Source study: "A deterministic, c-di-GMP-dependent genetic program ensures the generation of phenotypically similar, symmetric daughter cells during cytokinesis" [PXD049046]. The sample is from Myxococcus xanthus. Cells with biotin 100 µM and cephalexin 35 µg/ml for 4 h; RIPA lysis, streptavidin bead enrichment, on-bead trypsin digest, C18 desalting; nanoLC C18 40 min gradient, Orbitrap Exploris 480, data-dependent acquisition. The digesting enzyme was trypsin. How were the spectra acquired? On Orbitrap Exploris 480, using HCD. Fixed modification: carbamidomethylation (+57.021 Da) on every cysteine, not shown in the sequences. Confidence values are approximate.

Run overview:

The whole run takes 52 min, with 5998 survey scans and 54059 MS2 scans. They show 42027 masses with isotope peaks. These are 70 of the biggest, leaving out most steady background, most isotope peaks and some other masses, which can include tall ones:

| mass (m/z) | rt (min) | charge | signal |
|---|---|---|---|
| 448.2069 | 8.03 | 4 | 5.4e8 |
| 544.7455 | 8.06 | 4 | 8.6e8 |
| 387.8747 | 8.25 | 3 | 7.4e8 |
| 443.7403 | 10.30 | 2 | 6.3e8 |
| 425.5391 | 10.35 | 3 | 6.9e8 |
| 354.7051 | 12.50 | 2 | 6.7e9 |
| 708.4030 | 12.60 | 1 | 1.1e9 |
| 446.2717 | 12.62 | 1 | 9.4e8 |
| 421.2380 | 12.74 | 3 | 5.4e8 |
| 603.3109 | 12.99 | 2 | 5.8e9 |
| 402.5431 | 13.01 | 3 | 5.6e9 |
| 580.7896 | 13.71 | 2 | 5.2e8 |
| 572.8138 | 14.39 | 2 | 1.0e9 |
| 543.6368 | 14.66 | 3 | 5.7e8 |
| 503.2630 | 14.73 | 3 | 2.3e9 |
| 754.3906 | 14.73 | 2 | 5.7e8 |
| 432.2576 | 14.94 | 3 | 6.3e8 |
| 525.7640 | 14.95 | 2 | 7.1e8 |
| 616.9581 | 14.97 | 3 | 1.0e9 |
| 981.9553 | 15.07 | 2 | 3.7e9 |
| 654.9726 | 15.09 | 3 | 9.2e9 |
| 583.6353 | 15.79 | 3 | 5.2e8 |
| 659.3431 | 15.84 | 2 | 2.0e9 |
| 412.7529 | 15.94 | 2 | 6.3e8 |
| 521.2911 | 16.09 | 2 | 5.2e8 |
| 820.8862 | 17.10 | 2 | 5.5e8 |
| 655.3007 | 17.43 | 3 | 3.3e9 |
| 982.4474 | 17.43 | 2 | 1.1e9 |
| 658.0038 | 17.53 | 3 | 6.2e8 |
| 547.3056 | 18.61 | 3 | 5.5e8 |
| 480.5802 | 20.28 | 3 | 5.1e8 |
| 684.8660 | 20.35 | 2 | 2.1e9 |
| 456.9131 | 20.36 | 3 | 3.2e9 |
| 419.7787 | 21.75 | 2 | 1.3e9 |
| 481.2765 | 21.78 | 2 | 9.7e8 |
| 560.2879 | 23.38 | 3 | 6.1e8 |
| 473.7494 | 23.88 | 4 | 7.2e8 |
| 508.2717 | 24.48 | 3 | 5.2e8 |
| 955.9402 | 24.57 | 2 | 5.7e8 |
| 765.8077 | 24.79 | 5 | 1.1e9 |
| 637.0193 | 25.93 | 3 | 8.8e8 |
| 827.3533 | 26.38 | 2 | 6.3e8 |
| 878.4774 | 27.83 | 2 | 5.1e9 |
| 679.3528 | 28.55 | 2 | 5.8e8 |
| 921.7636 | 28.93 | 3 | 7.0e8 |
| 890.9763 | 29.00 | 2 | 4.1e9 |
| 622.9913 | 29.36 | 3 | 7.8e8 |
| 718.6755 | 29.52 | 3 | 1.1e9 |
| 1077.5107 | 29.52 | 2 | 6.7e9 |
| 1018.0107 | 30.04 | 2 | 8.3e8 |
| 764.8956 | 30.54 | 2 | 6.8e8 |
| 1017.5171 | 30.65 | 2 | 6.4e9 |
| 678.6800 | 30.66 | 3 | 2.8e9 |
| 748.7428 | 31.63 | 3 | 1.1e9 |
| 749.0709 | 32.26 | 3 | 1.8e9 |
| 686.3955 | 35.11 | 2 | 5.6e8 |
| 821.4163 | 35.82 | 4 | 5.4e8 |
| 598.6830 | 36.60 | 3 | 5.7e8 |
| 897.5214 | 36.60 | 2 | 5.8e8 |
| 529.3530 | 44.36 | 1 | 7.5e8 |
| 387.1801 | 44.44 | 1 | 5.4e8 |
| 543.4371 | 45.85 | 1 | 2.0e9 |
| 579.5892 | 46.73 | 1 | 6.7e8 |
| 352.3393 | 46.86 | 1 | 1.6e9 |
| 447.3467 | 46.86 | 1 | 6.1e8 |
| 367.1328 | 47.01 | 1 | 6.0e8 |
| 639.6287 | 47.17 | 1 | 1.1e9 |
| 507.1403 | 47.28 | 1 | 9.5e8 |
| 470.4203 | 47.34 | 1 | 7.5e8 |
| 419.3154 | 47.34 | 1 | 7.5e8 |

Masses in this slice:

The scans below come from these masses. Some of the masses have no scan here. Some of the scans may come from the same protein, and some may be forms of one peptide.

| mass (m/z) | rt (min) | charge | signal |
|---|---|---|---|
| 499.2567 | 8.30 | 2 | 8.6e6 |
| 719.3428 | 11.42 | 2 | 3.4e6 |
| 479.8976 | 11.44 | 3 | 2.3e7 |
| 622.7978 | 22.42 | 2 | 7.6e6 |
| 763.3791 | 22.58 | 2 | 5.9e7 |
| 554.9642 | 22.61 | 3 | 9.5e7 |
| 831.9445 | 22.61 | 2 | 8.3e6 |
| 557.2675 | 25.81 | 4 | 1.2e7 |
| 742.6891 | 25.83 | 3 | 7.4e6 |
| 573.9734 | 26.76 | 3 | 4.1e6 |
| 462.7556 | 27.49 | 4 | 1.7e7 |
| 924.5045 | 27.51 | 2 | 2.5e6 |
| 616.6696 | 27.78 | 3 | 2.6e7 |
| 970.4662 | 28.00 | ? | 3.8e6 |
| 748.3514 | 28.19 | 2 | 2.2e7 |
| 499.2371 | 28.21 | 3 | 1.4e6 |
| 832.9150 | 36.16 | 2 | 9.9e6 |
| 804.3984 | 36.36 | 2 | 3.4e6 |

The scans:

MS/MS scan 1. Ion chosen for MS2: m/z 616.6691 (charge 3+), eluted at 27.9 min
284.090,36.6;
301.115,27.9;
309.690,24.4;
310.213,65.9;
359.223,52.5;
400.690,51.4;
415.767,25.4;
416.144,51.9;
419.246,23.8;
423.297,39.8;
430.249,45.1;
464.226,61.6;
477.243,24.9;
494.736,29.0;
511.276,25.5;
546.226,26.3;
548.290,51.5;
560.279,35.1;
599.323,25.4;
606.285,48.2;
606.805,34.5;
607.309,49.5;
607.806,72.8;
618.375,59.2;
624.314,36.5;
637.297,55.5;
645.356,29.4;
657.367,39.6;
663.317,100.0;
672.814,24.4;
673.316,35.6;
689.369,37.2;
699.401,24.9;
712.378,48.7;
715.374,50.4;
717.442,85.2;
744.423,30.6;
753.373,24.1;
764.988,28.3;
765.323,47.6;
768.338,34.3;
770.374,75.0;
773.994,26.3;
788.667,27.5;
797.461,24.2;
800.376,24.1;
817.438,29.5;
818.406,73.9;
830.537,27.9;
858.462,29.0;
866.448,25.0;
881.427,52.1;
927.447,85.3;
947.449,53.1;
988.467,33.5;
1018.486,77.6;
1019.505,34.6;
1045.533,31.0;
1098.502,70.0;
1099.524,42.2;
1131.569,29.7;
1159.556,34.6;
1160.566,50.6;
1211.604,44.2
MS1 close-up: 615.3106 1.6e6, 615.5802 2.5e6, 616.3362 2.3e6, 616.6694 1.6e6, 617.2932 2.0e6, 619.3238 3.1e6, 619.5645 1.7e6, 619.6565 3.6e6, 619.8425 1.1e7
Rank 1: KHPGVVVIAEESTAWPK (90%)
From: 1,4-alpha-glucan branching enzyme GlgB (glgB, Q1D654)
Ion assignments:
- 430.25: y3 +WPK
- 689.37: y6 +STA
- 818.41: y7 +E
- 947.45: y8 +E
- 1018.49: y9 +A
- 1131.57: y10 +I
- 618.38: b6
- 309.69: b6^2
- 717.44: b7 +V
- 359.22: b7^2
- 415.77: b8^2 +I
- 607.31: y11-17^2
- 607.81: y11-17^2 isotope

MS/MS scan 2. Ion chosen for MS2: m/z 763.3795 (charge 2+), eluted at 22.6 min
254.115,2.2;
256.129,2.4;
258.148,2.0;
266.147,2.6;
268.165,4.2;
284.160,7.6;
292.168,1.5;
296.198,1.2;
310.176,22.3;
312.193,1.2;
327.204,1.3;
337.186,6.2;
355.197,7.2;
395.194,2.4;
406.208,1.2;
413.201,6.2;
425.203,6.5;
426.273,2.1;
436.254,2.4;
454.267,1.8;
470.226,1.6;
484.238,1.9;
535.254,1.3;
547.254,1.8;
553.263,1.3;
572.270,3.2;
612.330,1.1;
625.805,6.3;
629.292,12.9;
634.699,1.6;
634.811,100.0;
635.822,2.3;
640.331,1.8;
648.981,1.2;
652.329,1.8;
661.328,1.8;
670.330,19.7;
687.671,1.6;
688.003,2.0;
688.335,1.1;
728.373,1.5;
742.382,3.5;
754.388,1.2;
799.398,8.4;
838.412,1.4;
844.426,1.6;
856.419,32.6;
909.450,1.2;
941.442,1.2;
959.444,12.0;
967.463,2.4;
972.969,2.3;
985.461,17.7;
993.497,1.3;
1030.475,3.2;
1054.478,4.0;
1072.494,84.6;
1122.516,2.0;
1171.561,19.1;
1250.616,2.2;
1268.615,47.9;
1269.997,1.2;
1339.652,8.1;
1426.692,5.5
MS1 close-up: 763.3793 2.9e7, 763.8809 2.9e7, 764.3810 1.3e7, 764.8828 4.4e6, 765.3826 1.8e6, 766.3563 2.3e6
Rank 1: VSAPVSEGGLGFDYK (99%)
From: 1,4-alpha-glucan branching enzyme GlgB (glgB, Q1D654)
Ion assignments:
- 310.18: y2 +YK
- 425.20: y3 +D
- 572.27: y4 +F
- 629.29: y5 +G
- 742.38: y6 +L
- 799.40: y7 +G
- 856.42: y8 +G
- 985.46: y9 +E
- 1072.49: y10 +S
- 1171.56: y11 +V
- 1268.62: y12 +P
- 634.81: y12^2
- 1339.65: y13 +A
- 1426.69: y14 +S
- 258.15: b3 +VSA
- 355.20: b4 +P
- 454.27: b5 +V
- 292.17: y2-18
- 838.41: y8-18
- 1054.48: y10-18
- 625.81: y12-18^2
- 661.33: y13-18^2
- 337.19: b4-18
- 436.25: b5-18
- 652.33: b7-18
- 327.20: a4
- 426.27: a5
- 256.13: int(SAP)
- 268.17: int(APV)
- 284.16: int(PVS)
- 413.20: int(PVSE)
- 470.23: int(PVSEG)

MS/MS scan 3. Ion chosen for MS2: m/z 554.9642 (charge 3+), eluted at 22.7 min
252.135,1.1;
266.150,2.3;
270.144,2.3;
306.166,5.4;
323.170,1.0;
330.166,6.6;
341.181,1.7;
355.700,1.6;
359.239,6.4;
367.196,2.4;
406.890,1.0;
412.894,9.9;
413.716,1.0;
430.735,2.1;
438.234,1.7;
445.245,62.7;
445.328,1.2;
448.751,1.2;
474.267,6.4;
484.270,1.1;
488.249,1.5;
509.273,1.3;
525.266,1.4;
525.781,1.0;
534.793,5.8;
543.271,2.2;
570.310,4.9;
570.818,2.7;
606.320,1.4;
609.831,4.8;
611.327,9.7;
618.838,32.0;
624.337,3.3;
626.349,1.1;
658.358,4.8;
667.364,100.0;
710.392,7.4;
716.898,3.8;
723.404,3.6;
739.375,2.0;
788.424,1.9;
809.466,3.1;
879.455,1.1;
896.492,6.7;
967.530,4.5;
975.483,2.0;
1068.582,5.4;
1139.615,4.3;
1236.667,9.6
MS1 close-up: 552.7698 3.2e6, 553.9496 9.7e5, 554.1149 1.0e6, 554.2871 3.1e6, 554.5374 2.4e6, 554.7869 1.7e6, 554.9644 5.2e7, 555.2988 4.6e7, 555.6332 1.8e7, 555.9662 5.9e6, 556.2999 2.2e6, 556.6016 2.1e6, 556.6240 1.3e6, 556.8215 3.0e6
Rank 1: TEVPPATASVVHDLAR (99%)
From: 1,4-alpha-glucan branching enzyme GlgB (glgB, Q1D654)
Ion assignments:
- 359.24: y3 +LAR
- 474.27: y4 +D
- 611.33: y5 +H
- 306.17: y5^2
- 710.39: y6 +V
- 355.70: y6^2
- 809.47: y7 +V
- 896.49: y8 +S
- 448.75: y8^2
- 967.53: y9 +A
- 484.27: y9^2
- 1068.58: y10 +T
- 534.79: y10^2
- 1139.62: y11 +A
- 570.31: y11^2
- 1236.67: y12 +P
- 618.84: y12^2
- 667.36: y13^2 +P
- 445.25: y13^3
- 716.90: y14^2 +V
- 330.17: b3 +TEV
- 609.83: y12-18^2
- 658.36: y13-18^2
- 252.14: int(PAT-18)
- 266.15: int(PPA)
- 270.14: int(PAT)
- 341.18: int(PATA)
- 367.20: int(PPAT)
- 438.23: int(PPATA)
- 525.27: int(PPATAS)

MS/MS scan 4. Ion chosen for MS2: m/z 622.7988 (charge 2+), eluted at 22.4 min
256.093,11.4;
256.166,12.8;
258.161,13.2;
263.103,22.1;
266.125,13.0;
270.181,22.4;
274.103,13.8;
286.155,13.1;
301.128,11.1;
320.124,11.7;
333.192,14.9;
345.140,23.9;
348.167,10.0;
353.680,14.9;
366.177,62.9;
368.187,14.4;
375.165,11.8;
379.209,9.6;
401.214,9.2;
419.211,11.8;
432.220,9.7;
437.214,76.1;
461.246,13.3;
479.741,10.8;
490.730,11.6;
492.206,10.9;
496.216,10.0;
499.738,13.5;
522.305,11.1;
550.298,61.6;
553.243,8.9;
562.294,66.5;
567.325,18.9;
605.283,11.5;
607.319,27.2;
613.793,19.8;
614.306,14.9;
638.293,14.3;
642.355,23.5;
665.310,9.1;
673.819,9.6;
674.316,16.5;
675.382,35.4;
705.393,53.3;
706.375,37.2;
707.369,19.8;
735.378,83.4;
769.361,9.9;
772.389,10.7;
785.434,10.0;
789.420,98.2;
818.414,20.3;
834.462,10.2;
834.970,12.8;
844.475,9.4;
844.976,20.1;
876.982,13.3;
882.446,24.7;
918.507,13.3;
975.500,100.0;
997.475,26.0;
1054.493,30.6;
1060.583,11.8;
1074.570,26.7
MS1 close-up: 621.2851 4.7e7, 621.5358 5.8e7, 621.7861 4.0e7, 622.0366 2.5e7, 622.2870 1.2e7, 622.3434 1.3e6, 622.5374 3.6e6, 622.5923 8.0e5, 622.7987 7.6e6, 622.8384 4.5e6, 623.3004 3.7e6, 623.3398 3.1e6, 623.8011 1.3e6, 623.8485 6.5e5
Rank 1: DLHALGQFDGTA (99%)
From: 1,4-alpha-glucan branching enzyme GlgB (glgB, Q1D654)
Ion assignments:
- 366.18: b3 +DLH
- 437.21: b4 +A
- 550.30: b5 +L
- 607.32: b6 +G
- 735.38: b7 +Q
- 882.45: b8 +F
- 997.48: b9 +D
- 1054.49: b10 +G
- 345.14: y4-18
- 492.21: y5-18
- 499.74: y10-18^2
- 348.17: b3-18
- 490.73: b9-17^2
- 522.31: a5
- 613.79: prec-18^2
- 256.09: int(DGT-18)
- 274.10: int(DGT)
- 320.12: int(FDG)
- 379.21: int(HALG)

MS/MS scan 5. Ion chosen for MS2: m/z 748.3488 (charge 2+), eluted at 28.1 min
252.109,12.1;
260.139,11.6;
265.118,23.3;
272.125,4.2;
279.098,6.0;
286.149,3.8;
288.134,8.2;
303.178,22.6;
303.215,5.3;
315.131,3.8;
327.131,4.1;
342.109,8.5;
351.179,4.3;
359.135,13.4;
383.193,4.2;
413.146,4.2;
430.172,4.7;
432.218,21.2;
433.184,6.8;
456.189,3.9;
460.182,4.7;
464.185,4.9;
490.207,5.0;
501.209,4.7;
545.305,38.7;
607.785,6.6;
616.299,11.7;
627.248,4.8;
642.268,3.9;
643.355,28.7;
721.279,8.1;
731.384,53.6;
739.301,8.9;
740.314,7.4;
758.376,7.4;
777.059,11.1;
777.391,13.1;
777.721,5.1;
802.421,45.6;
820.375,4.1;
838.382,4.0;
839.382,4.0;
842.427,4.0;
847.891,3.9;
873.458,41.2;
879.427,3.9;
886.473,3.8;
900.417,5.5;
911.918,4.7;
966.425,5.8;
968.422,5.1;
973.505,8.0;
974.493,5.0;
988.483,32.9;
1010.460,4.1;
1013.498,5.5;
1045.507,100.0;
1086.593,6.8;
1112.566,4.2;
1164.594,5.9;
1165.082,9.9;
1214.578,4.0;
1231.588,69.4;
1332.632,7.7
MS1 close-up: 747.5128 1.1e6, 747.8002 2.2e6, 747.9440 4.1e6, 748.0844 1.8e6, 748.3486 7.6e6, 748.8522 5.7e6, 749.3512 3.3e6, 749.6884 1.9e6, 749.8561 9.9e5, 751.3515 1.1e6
Rank 1: YTWGDAAWLEQR (99%)
From: 1,4-alpha-glucan branching enzyme GlgB (glgB, Q1D654)
Ion assignments:
- 303.18: y2 +QR
- 432.22: y3 +E
- 545.31: y4 +L
- 731.38: y5 +W
- 802.42: y6 +A
- 873.46: y7 +A
- 988.48: y8 +D
- 1045.51: y9 +G
- 1231.59: y10 +W
- 616.30: y10^2
- 1332.63: y11 +T
- 265.12: b2 +YT
- 286.15: y2-17
- 607.79: y10-17^2
- 433.18: b3-18
- 490.21: b4-18
- 260.14: int(TW-28)
- 288.13: int(TW)
- 315.13: int(GDAA)
- 359.14: int(WGD)
- 430.17: int(WGDA)
- 460.18: int(TWGD)

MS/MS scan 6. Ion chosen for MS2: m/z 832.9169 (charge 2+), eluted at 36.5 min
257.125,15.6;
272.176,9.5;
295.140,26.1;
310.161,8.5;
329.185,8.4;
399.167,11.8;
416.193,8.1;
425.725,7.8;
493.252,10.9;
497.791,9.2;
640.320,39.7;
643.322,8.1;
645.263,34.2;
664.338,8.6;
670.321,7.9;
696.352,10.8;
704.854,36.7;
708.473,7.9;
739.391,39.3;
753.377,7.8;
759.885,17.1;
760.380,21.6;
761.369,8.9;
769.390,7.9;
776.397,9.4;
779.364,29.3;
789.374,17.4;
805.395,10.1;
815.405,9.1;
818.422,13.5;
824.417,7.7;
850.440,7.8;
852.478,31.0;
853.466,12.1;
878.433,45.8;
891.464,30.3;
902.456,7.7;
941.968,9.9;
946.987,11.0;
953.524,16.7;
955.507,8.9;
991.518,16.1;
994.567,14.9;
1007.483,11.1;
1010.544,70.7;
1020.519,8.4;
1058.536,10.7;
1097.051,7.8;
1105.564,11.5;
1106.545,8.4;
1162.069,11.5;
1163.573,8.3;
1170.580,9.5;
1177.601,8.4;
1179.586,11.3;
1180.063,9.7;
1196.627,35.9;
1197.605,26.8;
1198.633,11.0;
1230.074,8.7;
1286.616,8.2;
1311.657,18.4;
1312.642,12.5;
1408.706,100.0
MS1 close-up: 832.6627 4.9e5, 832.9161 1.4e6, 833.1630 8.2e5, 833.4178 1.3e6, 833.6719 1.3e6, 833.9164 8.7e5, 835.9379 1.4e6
Rank 1: GAQPDWGTLVFNFGR (90%)
From: 1,4-alpha-glucan branching enzyme GlgB (glgB, Q1D654)
Ion assignments:
- 493.25: y4
- 640.32: y5 +F
- 739.39: y6 +V
- 852.48: y7 +L
- 953.52: y8 +T
- 1010.54: y9 +G
- 1196.63: y10 +W
- 1311.66: y11 +D
- 1408.71: y12 +P
- 704.85: y12^2
- 257.13: b3 +GAQ
- 1286.62: b12
- 1179.59: y10-17
- 696.35: y12-17^2
- 759.89: y13-18^2
- 760.38: y13-17^2
- 399.17: int(PDW)
- 670.32: int(PDWGTL)

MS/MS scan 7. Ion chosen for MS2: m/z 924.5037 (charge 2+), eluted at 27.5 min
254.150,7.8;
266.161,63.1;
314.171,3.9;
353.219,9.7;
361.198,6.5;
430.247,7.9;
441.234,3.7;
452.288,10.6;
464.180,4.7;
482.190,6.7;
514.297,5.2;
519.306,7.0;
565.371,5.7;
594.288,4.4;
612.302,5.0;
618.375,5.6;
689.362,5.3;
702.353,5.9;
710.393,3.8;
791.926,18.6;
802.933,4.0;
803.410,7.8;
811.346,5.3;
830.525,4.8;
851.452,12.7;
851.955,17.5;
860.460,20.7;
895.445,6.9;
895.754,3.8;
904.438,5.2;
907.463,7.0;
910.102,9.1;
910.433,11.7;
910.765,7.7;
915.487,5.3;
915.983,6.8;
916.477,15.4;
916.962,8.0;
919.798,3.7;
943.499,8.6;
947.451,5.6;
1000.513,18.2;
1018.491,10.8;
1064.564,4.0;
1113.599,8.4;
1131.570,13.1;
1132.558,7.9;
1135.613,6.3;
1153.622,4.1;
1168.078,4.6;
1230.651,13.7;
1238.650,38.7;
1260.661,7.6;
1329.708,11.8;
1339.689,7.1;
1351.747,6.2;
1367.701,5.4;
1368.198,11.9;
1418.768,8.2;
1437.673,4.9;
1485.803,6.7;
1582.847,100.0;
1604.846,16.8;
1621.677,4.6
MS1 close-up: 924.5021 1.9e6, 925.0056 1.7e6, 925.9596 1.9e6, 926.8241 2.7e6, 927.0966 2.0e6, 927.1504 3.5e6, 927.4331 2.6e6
The same neutral mass as scan 1, at another charge and at about the same time. Recurring here: that scan's b6, y3, y6, y8, y9 and y10.
Rank 1: KHPGVVVIAEESTAWPK (99%)
From: 1,4-alpha-glucan branching enzyme GlgB (glgB, Q1D654)
Ion assignments:
- 430.25: y3 +WPK
- 689.36: y6 +STA
- 947.45: y8 +EE
- 1018.49: y9 +A
- 1131.57: y10 +I
- 1230.65: y11 +V
- 1329.71: y12 +V
- 1485.80: y14 +GV
- 1582.85: y15 +P
- 791.93: y15^2
- 860.46: y16^2 +H
- 266.16: b2 +KH
- 519.31: b5 +PGV
- 618.38: b6 +V
- 830.53: b8 +VI
- 1418.77: b14
- 1604.85: b15 +W
- 802.93: b15^2
- 851.45: b16^2 +P
- 851.96: y16-17^2
- 915.98: prec-17^2
- 254.15: int(PGV)
- 314.17: int(IAE)
- 353.22: int(PGVV)
- 452.29: int(PGVVV)
- 565.37: int(PGVVVI)

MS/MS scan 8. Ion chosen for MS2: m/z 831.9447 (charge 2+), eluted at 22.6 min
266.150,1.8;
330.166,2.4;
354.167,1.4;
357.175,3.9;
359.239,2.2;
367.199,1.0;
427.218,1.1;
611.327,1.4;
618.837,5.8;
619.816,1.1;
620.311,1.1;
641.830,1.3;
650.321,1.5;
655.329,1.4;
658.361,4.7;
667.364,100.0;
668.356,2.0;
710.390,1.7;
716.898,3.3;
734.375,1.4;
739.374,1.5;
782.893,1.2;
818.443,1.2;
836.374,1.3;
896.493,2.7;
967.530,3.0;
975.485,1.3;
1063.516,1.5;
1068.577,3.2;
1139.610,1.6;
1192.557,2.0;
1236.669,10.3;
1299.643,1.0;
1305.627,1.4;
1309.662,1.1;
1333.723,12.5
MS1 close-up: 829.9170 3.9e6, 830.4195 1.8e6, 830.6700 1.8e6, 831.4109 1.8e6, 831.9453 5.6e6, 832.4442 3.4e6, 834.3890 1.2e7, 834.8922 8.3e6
Same neutral mass as scan 3, at another charge and at about the same time. The peaks in common include scan 3's y8, y9, y10, y11, y12, y12^2, y13^2 and y14^2.
Rank 1: TEVPPATASVVHDLAR (99%)
From: 1,4-alpha-glucan branching enzyme GlgB (glgB, Q1D654)
Ion assignments:
- 359.24: y3 +LAR
- 611.33: y5 +HD
- 710.39: y6 +V
- 896.49: y8 +SV
- 967.53: y9 +A
- 1068.58: y10 +T
- 1139.61: y11 +A
- 1236.67: y12 +P
- 618.84: y12^2
- 1333.72: y13 +P
- 667.36: y13^2
- 716.90: y14^2 +V
- 330.17: b3 +TEV
- 427.22: b4 +P
- 658.36: y13-18^2
- 266.15: int(PPA)
- 367.20: int(PPAT)

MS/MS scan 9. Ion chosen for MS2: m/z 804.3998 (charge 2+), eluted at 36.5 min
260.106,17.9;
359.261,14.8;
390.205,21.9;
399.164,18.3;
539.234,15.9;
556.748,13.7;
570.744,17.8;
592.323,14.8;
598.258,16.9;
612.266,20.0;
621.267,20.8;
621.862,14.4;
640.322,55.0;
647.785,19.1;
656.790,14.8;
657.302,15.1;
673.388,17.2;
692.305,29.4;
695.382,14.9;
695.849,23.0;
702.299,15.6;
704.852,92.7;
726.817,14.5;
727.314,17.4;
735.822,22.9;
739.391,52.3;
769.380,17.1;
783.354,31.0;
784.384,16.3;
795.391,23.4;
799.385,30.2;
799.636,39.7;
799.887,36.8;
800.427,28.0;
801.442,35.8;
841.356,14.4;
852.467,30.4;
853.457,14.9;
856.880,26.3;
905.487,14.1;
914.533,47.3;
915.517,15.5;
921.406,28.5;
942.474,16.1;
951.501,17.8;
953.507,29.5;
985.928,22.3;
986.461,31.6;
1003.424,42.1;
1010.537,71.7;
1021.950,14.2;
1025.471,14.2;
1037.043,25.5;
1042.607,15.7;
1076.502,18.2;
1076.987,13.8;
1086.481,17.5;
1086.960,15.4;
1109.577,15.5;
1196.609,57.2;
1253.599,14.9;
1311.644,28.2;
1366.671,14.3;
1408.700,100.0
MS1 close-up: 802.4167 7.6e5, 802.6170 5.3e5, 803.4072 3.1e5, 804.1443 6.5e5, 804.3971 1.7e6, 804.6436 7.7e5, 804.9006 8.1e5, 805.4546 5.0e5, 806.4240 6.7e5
Relative to scan 6, this peptide measures about 57.03 Da lighter. Recurring here: that scan's y6, y7, y8, y9, y10, y11, y12 and y12^2.
Rank 1: AQPDWGTLVFNFGR (99%)
From: 1,4-alpha-glucan branching enzyme GlgB (glgB, Q1D654)
Ion assignments:
- 640.32: y5
- 739.39: y6 +V
- 852.47: y7 +L
- 953.51: y8 +T
- 1010.54: y9 +G
- 1196.61: y10 +W
- 1311.64: y11 +D
- 1408.70: y12 +P
- 704.85: y12^2
- 598.26: b5
- 695.85: y12-18^2
- 795.39: prec-18^2
- 399.16: int(PDW)

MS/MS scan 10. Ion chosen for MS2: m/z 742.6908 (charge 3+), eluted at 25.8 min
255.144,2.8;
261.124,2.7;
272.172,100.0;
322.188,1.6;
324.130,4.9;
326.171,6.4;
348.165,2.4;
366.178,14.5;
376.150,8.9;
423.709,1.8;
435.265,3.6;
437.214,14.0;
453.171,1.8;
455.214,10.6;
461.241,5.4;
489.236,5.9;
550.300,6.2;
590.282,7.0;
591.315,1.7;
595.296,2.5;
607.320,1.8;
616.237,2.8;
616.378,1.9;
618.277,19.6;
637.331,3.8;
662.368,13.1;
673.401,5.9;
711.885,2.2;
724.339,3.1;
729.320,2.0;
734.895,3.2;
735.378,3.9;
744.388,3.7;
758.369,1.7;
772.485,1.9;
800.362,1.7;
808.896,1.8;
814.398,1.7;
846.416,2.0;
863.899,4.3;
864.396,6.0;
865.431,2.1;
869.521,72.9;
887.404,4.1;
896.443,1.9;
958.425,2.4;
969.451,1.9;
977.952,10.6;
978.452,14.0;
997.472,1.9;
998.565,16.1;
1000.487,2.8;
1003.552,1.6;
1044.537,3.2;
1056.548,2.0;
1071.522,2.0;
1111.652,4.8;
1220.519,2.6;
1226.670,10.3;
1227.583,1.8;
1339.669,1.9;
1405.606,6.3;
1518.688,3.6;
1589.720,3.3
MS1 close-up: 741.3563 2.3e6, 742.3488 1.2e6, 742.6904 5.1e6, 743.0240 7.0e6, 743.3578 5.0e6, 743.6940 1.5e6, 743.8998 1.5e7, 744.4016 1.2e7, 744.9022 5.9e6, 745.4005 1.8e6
Compared with scan 4, this peptide measures about 981.47 Da heavier. The peaks in common include scan 4's b3, b4, b5, b6, b7 and b9.
Rank 1: DLHALGQFDGTALYEHADPR (99%)
From: 1,4-alpha-glucan branching enzyme GlgB (glgB, Q1D654)
Ion assignments:
- 272.17: y2 +PR
- 595.30: y5 +HAD
- 724.34: y6 +E
- 887.40: y7 +Y
- 1000.49: y8 +L
- 1071.52: y9 +A
- 366.18: b3 +DLH
- 437.21: b4 +A
- 550.30: b5 +L
- 607.32: b6 +G
- 735.38: b7 +Q
- 997.47: b9 +FD
- 1339.67: b13
- 977.95: b18^2
- 255.14: y2-17
- 348.17: b3-18
- 322.19: int(LHA)
- 324.13: int(HAD)
- 453.17: int(EHAD)
- 978.45: b18^2 isotope

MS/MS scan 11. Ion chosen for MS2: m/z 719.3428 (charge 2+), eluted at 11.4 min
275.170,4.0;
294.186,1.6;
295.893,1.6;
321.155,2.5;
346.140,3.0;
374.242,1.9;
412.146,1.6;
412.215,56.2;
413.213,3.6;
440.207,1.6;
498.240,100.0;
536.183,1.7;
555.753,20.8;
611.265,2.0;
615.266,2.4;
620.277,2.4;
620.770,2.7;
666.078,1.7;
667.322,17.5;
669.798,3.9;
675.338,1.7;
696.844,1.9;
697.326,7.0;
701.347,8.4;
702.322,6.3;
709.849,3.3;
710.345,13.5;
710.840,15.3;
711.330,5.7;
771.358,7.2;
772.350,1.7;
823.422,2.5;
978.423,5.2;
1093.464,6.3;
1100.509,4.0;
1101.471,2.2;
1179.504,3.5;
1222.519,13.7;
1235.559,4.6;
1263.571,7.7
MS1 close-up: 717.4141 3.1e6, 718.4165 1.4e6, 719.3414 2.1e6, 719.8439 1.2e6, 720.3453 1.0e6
Rank 1: VVEDGDRPMTYR (99%)
From: 1,4-alpha-glucan branching enzyme GlgB (glgB, Q1D654)
Ion assignments:
- 667.32: y5
- 823.42: y6 +R
- 412.22: y6^2
- 498.24: y8^2 +GD
- 555.75: y9^2 +D
- 620.28: y10^2 +E
- 669.80: y11^2 +V
- 615.27: b6
- 771.36: b7 +R
- 1100.51: b10 +PMT
- 1263.57: b11 +Y
- 321.16: y2-17
- 1093.46: y9-17
- 1222.52: y10-17
- 611.27: y10-18^2
- 710.35: prec-18^2
- 710.84: prec-17^2

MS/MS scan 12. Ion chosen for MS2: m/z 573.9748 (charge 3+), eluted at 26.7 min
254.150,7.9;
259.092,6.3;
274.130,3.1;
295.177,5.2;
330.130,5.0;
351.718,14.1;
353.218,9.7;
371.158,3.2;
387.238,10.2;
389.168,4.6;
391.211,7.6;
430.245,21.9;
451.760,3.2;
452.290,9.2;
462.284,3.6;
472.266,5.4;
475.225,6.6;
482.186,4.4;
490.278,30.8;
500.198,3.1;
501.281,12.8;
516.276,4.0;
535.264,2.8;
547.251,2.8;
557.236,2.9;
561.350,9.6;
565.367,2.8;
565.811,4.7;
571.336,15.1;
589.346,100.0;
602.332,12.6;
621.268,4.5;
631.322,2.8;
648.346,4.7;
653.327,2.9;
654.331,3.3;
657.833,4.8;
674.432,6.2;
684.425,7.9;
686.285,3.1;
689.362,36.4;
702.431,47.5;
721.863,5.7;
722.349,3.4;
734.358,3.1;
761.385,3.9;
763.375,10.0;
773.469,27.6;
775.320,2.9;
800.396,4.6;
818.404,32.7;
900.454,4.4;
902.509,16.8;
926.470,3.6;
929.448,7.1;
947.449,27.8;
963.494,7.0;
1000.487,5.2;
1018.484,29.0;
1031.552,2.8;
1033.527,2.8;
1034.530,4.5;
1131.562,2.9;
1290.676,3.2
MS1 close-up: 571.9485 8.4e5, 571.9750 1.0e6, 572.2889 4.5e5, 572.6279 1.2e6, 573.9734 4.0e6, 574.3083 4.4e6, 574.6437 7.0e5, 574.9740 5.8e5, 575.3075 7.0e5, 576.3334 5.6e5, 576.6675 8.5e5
Relative to scan 1, the neutral mass is about 128.08 Da lighter. The peaks in common include that scan's y3, y6, y7, y8, y9 and y10. Shifted by that mass, divided by the ion's charge: that scan's b7 to 589.35 (b6 here), b7^2 to 295.18 (b6^2 here), b8^2 to 351.72 (b7^2 here).
Rank 1: HPGVVVIAEESTAWPK (99%)
From: 1,4-alpha-glucan branching enzyme GlgB (glgB, Q1D654)
Ion assignments:
- 430.25: y3 +WPK
- 501.28: y4 +A
- 602.33: y5 +T
- 689.36: y6 +S
- 818.40: y7 +E
- 947.45: y8 +E
- 1018.48: y9 +A
- 1131.56: y10 +I
- 391.21: b4
- 490.28: b5 +V
- 589.35: b6 +V
- 295.18: b6^2
- 702.43: b7 +I
- 351.72: b7^2
- 773.47: b8 +A
- 387.24: b8^2
- 902.51: b9 +E
- 451.76: b9^2
- 1031.55: b10 +E
- 516.28: b10^2
- 1290.68: b13 +STA
- 800.40: y7-18
- 274.13: b3-18
- 472.27: b5-18
- 571.34: b6-18
- 684.43: b7-18
- 462.28: a5
- 561.35: a6
- 674.43: a7
- 254.15: int(PGV)
- 259.09: int(EE)
- 330.13: int(AEE)
- 353.22: int(PGVV)
- 389.17: int(ESTA)
- 452.29: int(PGVVV)

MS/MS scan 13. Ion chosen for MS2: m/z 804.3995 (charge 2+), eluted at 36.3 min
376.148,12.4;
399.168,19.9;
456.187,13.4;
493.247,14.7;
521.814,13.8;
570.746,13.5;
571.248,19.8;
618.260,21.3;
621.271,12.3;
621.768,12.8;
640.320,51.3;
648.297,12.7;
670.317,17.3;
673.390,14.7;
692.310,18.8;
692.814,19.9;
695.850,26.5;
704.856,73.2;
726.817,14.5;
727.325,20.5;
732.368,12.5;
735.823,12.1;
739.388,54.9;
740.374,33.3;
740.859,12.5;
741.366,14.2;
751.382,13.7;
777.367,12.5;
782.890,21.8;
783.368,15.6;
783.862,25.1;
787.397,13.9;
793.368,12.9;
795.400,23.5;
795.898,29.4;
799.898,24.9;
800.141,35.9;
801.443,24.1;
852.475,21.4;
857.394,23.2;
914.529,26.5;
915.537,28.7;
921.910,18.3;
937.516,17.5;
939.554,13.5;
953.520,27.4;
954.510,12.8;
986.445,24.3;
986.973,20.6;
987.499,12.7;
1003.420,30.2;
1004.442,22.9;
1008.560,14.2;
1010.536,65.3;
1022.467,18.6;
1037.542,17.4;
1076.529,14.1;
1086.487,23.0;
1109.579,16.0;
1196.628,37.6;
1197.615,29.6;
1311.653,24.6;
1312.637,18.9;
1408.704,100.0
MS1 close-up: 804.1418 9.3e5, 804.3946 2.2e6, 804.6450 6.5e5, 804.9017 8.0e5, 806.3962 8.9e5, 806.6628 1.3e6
The same precursor as scan 9 and at about the same time. The peaks in common include scan 9's y6, y7, y8, y9, y10, y11, y12 and y12^2.
Rank 1: AQPDWGTLVFNFGR (99%)
From: 1,4-alpha-glucan branching enzyme GlgB (glgB, Q1D654)
Ion assignments:
- 493.25: y4
- 640.32: y5 +F
- 739.39: y6 +V
- 852.48: y7 +L
- 953.52: y8 +T
- 1010.54: y9 +G
- 1196.63: y10 +W
- 1311.65: y11 +D
- 1408.70: y12 +P
- 704.86: y12^2
- 695.85: y12-18^2
- 795.40: prec-18^2
- 795.90: prec-17^2
- 399.17: int(PDW)
- 456.19: int(PDWG)
- 670.32: int(PDWGTL)

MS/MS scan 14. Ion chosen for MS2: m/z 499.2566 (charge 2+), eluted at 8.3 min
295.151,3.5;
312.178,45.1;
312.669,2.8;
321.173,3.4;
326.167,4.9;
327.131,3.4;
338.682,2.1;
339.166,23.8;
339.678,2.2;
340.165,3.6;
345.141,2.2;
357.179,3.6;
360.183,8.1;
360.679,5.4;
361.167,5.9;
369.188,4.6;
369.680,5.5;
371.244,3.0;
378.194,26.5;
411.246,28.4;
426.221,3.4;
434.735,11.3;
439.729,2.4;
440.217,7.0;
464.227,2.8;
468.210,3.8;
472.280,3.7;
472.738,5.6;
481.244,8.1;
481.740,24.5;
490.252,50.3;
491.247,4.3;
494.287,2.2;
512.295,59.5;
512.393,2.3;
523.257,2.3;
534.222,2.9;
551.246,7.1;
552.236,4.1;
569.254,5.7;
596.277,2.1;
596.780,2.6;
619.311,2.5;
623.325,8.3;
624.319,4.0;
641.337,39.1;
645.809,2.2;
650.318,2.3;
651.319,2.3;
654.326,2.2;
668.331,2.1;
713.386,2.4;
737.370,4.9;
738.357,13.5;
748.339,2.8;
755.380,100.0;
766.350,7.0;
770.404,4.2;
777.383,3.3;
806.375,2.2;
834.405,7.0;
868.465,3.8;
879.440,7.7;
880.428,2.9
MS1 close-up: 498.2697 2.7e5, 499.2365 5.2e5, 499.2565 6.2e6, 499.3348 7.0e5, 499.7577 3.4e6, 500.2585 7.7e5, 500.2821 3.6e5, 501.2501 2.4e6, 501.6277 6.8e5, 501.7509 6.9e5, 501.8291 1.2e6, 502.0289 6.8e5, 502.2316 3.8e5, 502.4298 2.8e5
Rank 1: ELNETVHR (99%)
From: 1,4-alpha-glucan branching enzyme GlgB (glgB, Q1D654)
Ion assignments:
- 312.18: y2 +HR
- 411.25: y3 +V
- 512.30: y4 +T
- 641.34: y5 +E
- 321.17: y5^2
- 755.38: y6 +N
- 378.19: y6^2
- 868.47: y7 +L
- 434.74: y7^2
- 357.18: b3 +ELN
- 295.15: y2-17
- 494.29: y4-18
- 623.33: y5-18
- 737.37: y6-18
- 738.36: y6-17
- 369.19: y6-18^2
- 369.68: y6-17^2
- 426.22: y7-17^2
- 339.17: b3-18
- 468.21: b4-18
- 569.25: b5-18
- 668.33: b6-18
- 806.38: b7-17
- 490.25: prec-18^2
- 327.13: int(NET-18)
- 345.14: int(NET)

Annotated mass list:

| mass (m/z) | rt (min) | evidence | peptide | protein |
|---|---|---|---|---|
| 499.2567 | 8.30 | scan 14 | ELNETVHR | glgB |
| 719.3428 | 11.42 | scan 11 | VVEDGDRPMTYR | glgB |
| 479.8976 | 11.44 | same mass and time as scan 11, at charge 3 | VVEDGDRPMTYR | glgB |
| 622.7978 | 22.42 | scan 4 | DLHALGQFDGTA | glgB |
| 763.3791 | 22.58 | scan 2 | VSAPVSEGGLGFDYK | glgB |
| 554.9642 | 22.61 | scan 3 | TEVPPATASVVHDLAR | glgB |
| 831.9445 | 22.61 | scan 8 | TEVPPATASVVHDLAR | glgB |
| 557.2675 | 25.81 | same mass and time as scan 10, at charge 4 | DLHALGQFDGTALYEHADPR | glgB |
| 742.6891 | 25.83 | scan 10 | DLHALGQFDGTALYEHADPR | glgB |
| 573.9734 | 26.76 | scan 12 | HPGVVVIAEESTAWPK | glgB |
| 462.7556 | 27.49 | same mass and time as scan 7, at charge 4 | KHPGVVVIAEESTAWPK | glgB |
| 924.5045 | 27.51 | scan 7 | KHPGVVVIAEESTAWPK | glgB |
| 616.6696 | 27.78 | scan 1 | KHPGVVVIAEESTAWPK | glgB |
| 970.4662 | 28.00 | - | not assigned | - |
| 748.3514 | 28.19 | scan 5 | YTWGDAAWLEQR | glgB |
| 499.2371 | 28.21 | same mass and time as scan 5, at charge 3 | YTWGDAAWLEQR | glgB |
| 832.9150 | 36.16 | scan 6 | GAQPDWGTLVFNFGR | glgB |
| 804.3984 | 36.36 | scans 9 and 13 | AQPDWGTLVFNFGR | glgB |

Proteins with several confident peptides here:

- Scans 1, 2, 3, 4, 5, 6, 7, 8, 9, 10, 11, 12, 13 and 14: 11 peptides of 1,4-alpha-glucan branching enzyme GlgB (glgB, Q1D654). These scans cover residues 213-240, 264-275, 353-372, 374-388 and 450-489 of its 734 residues.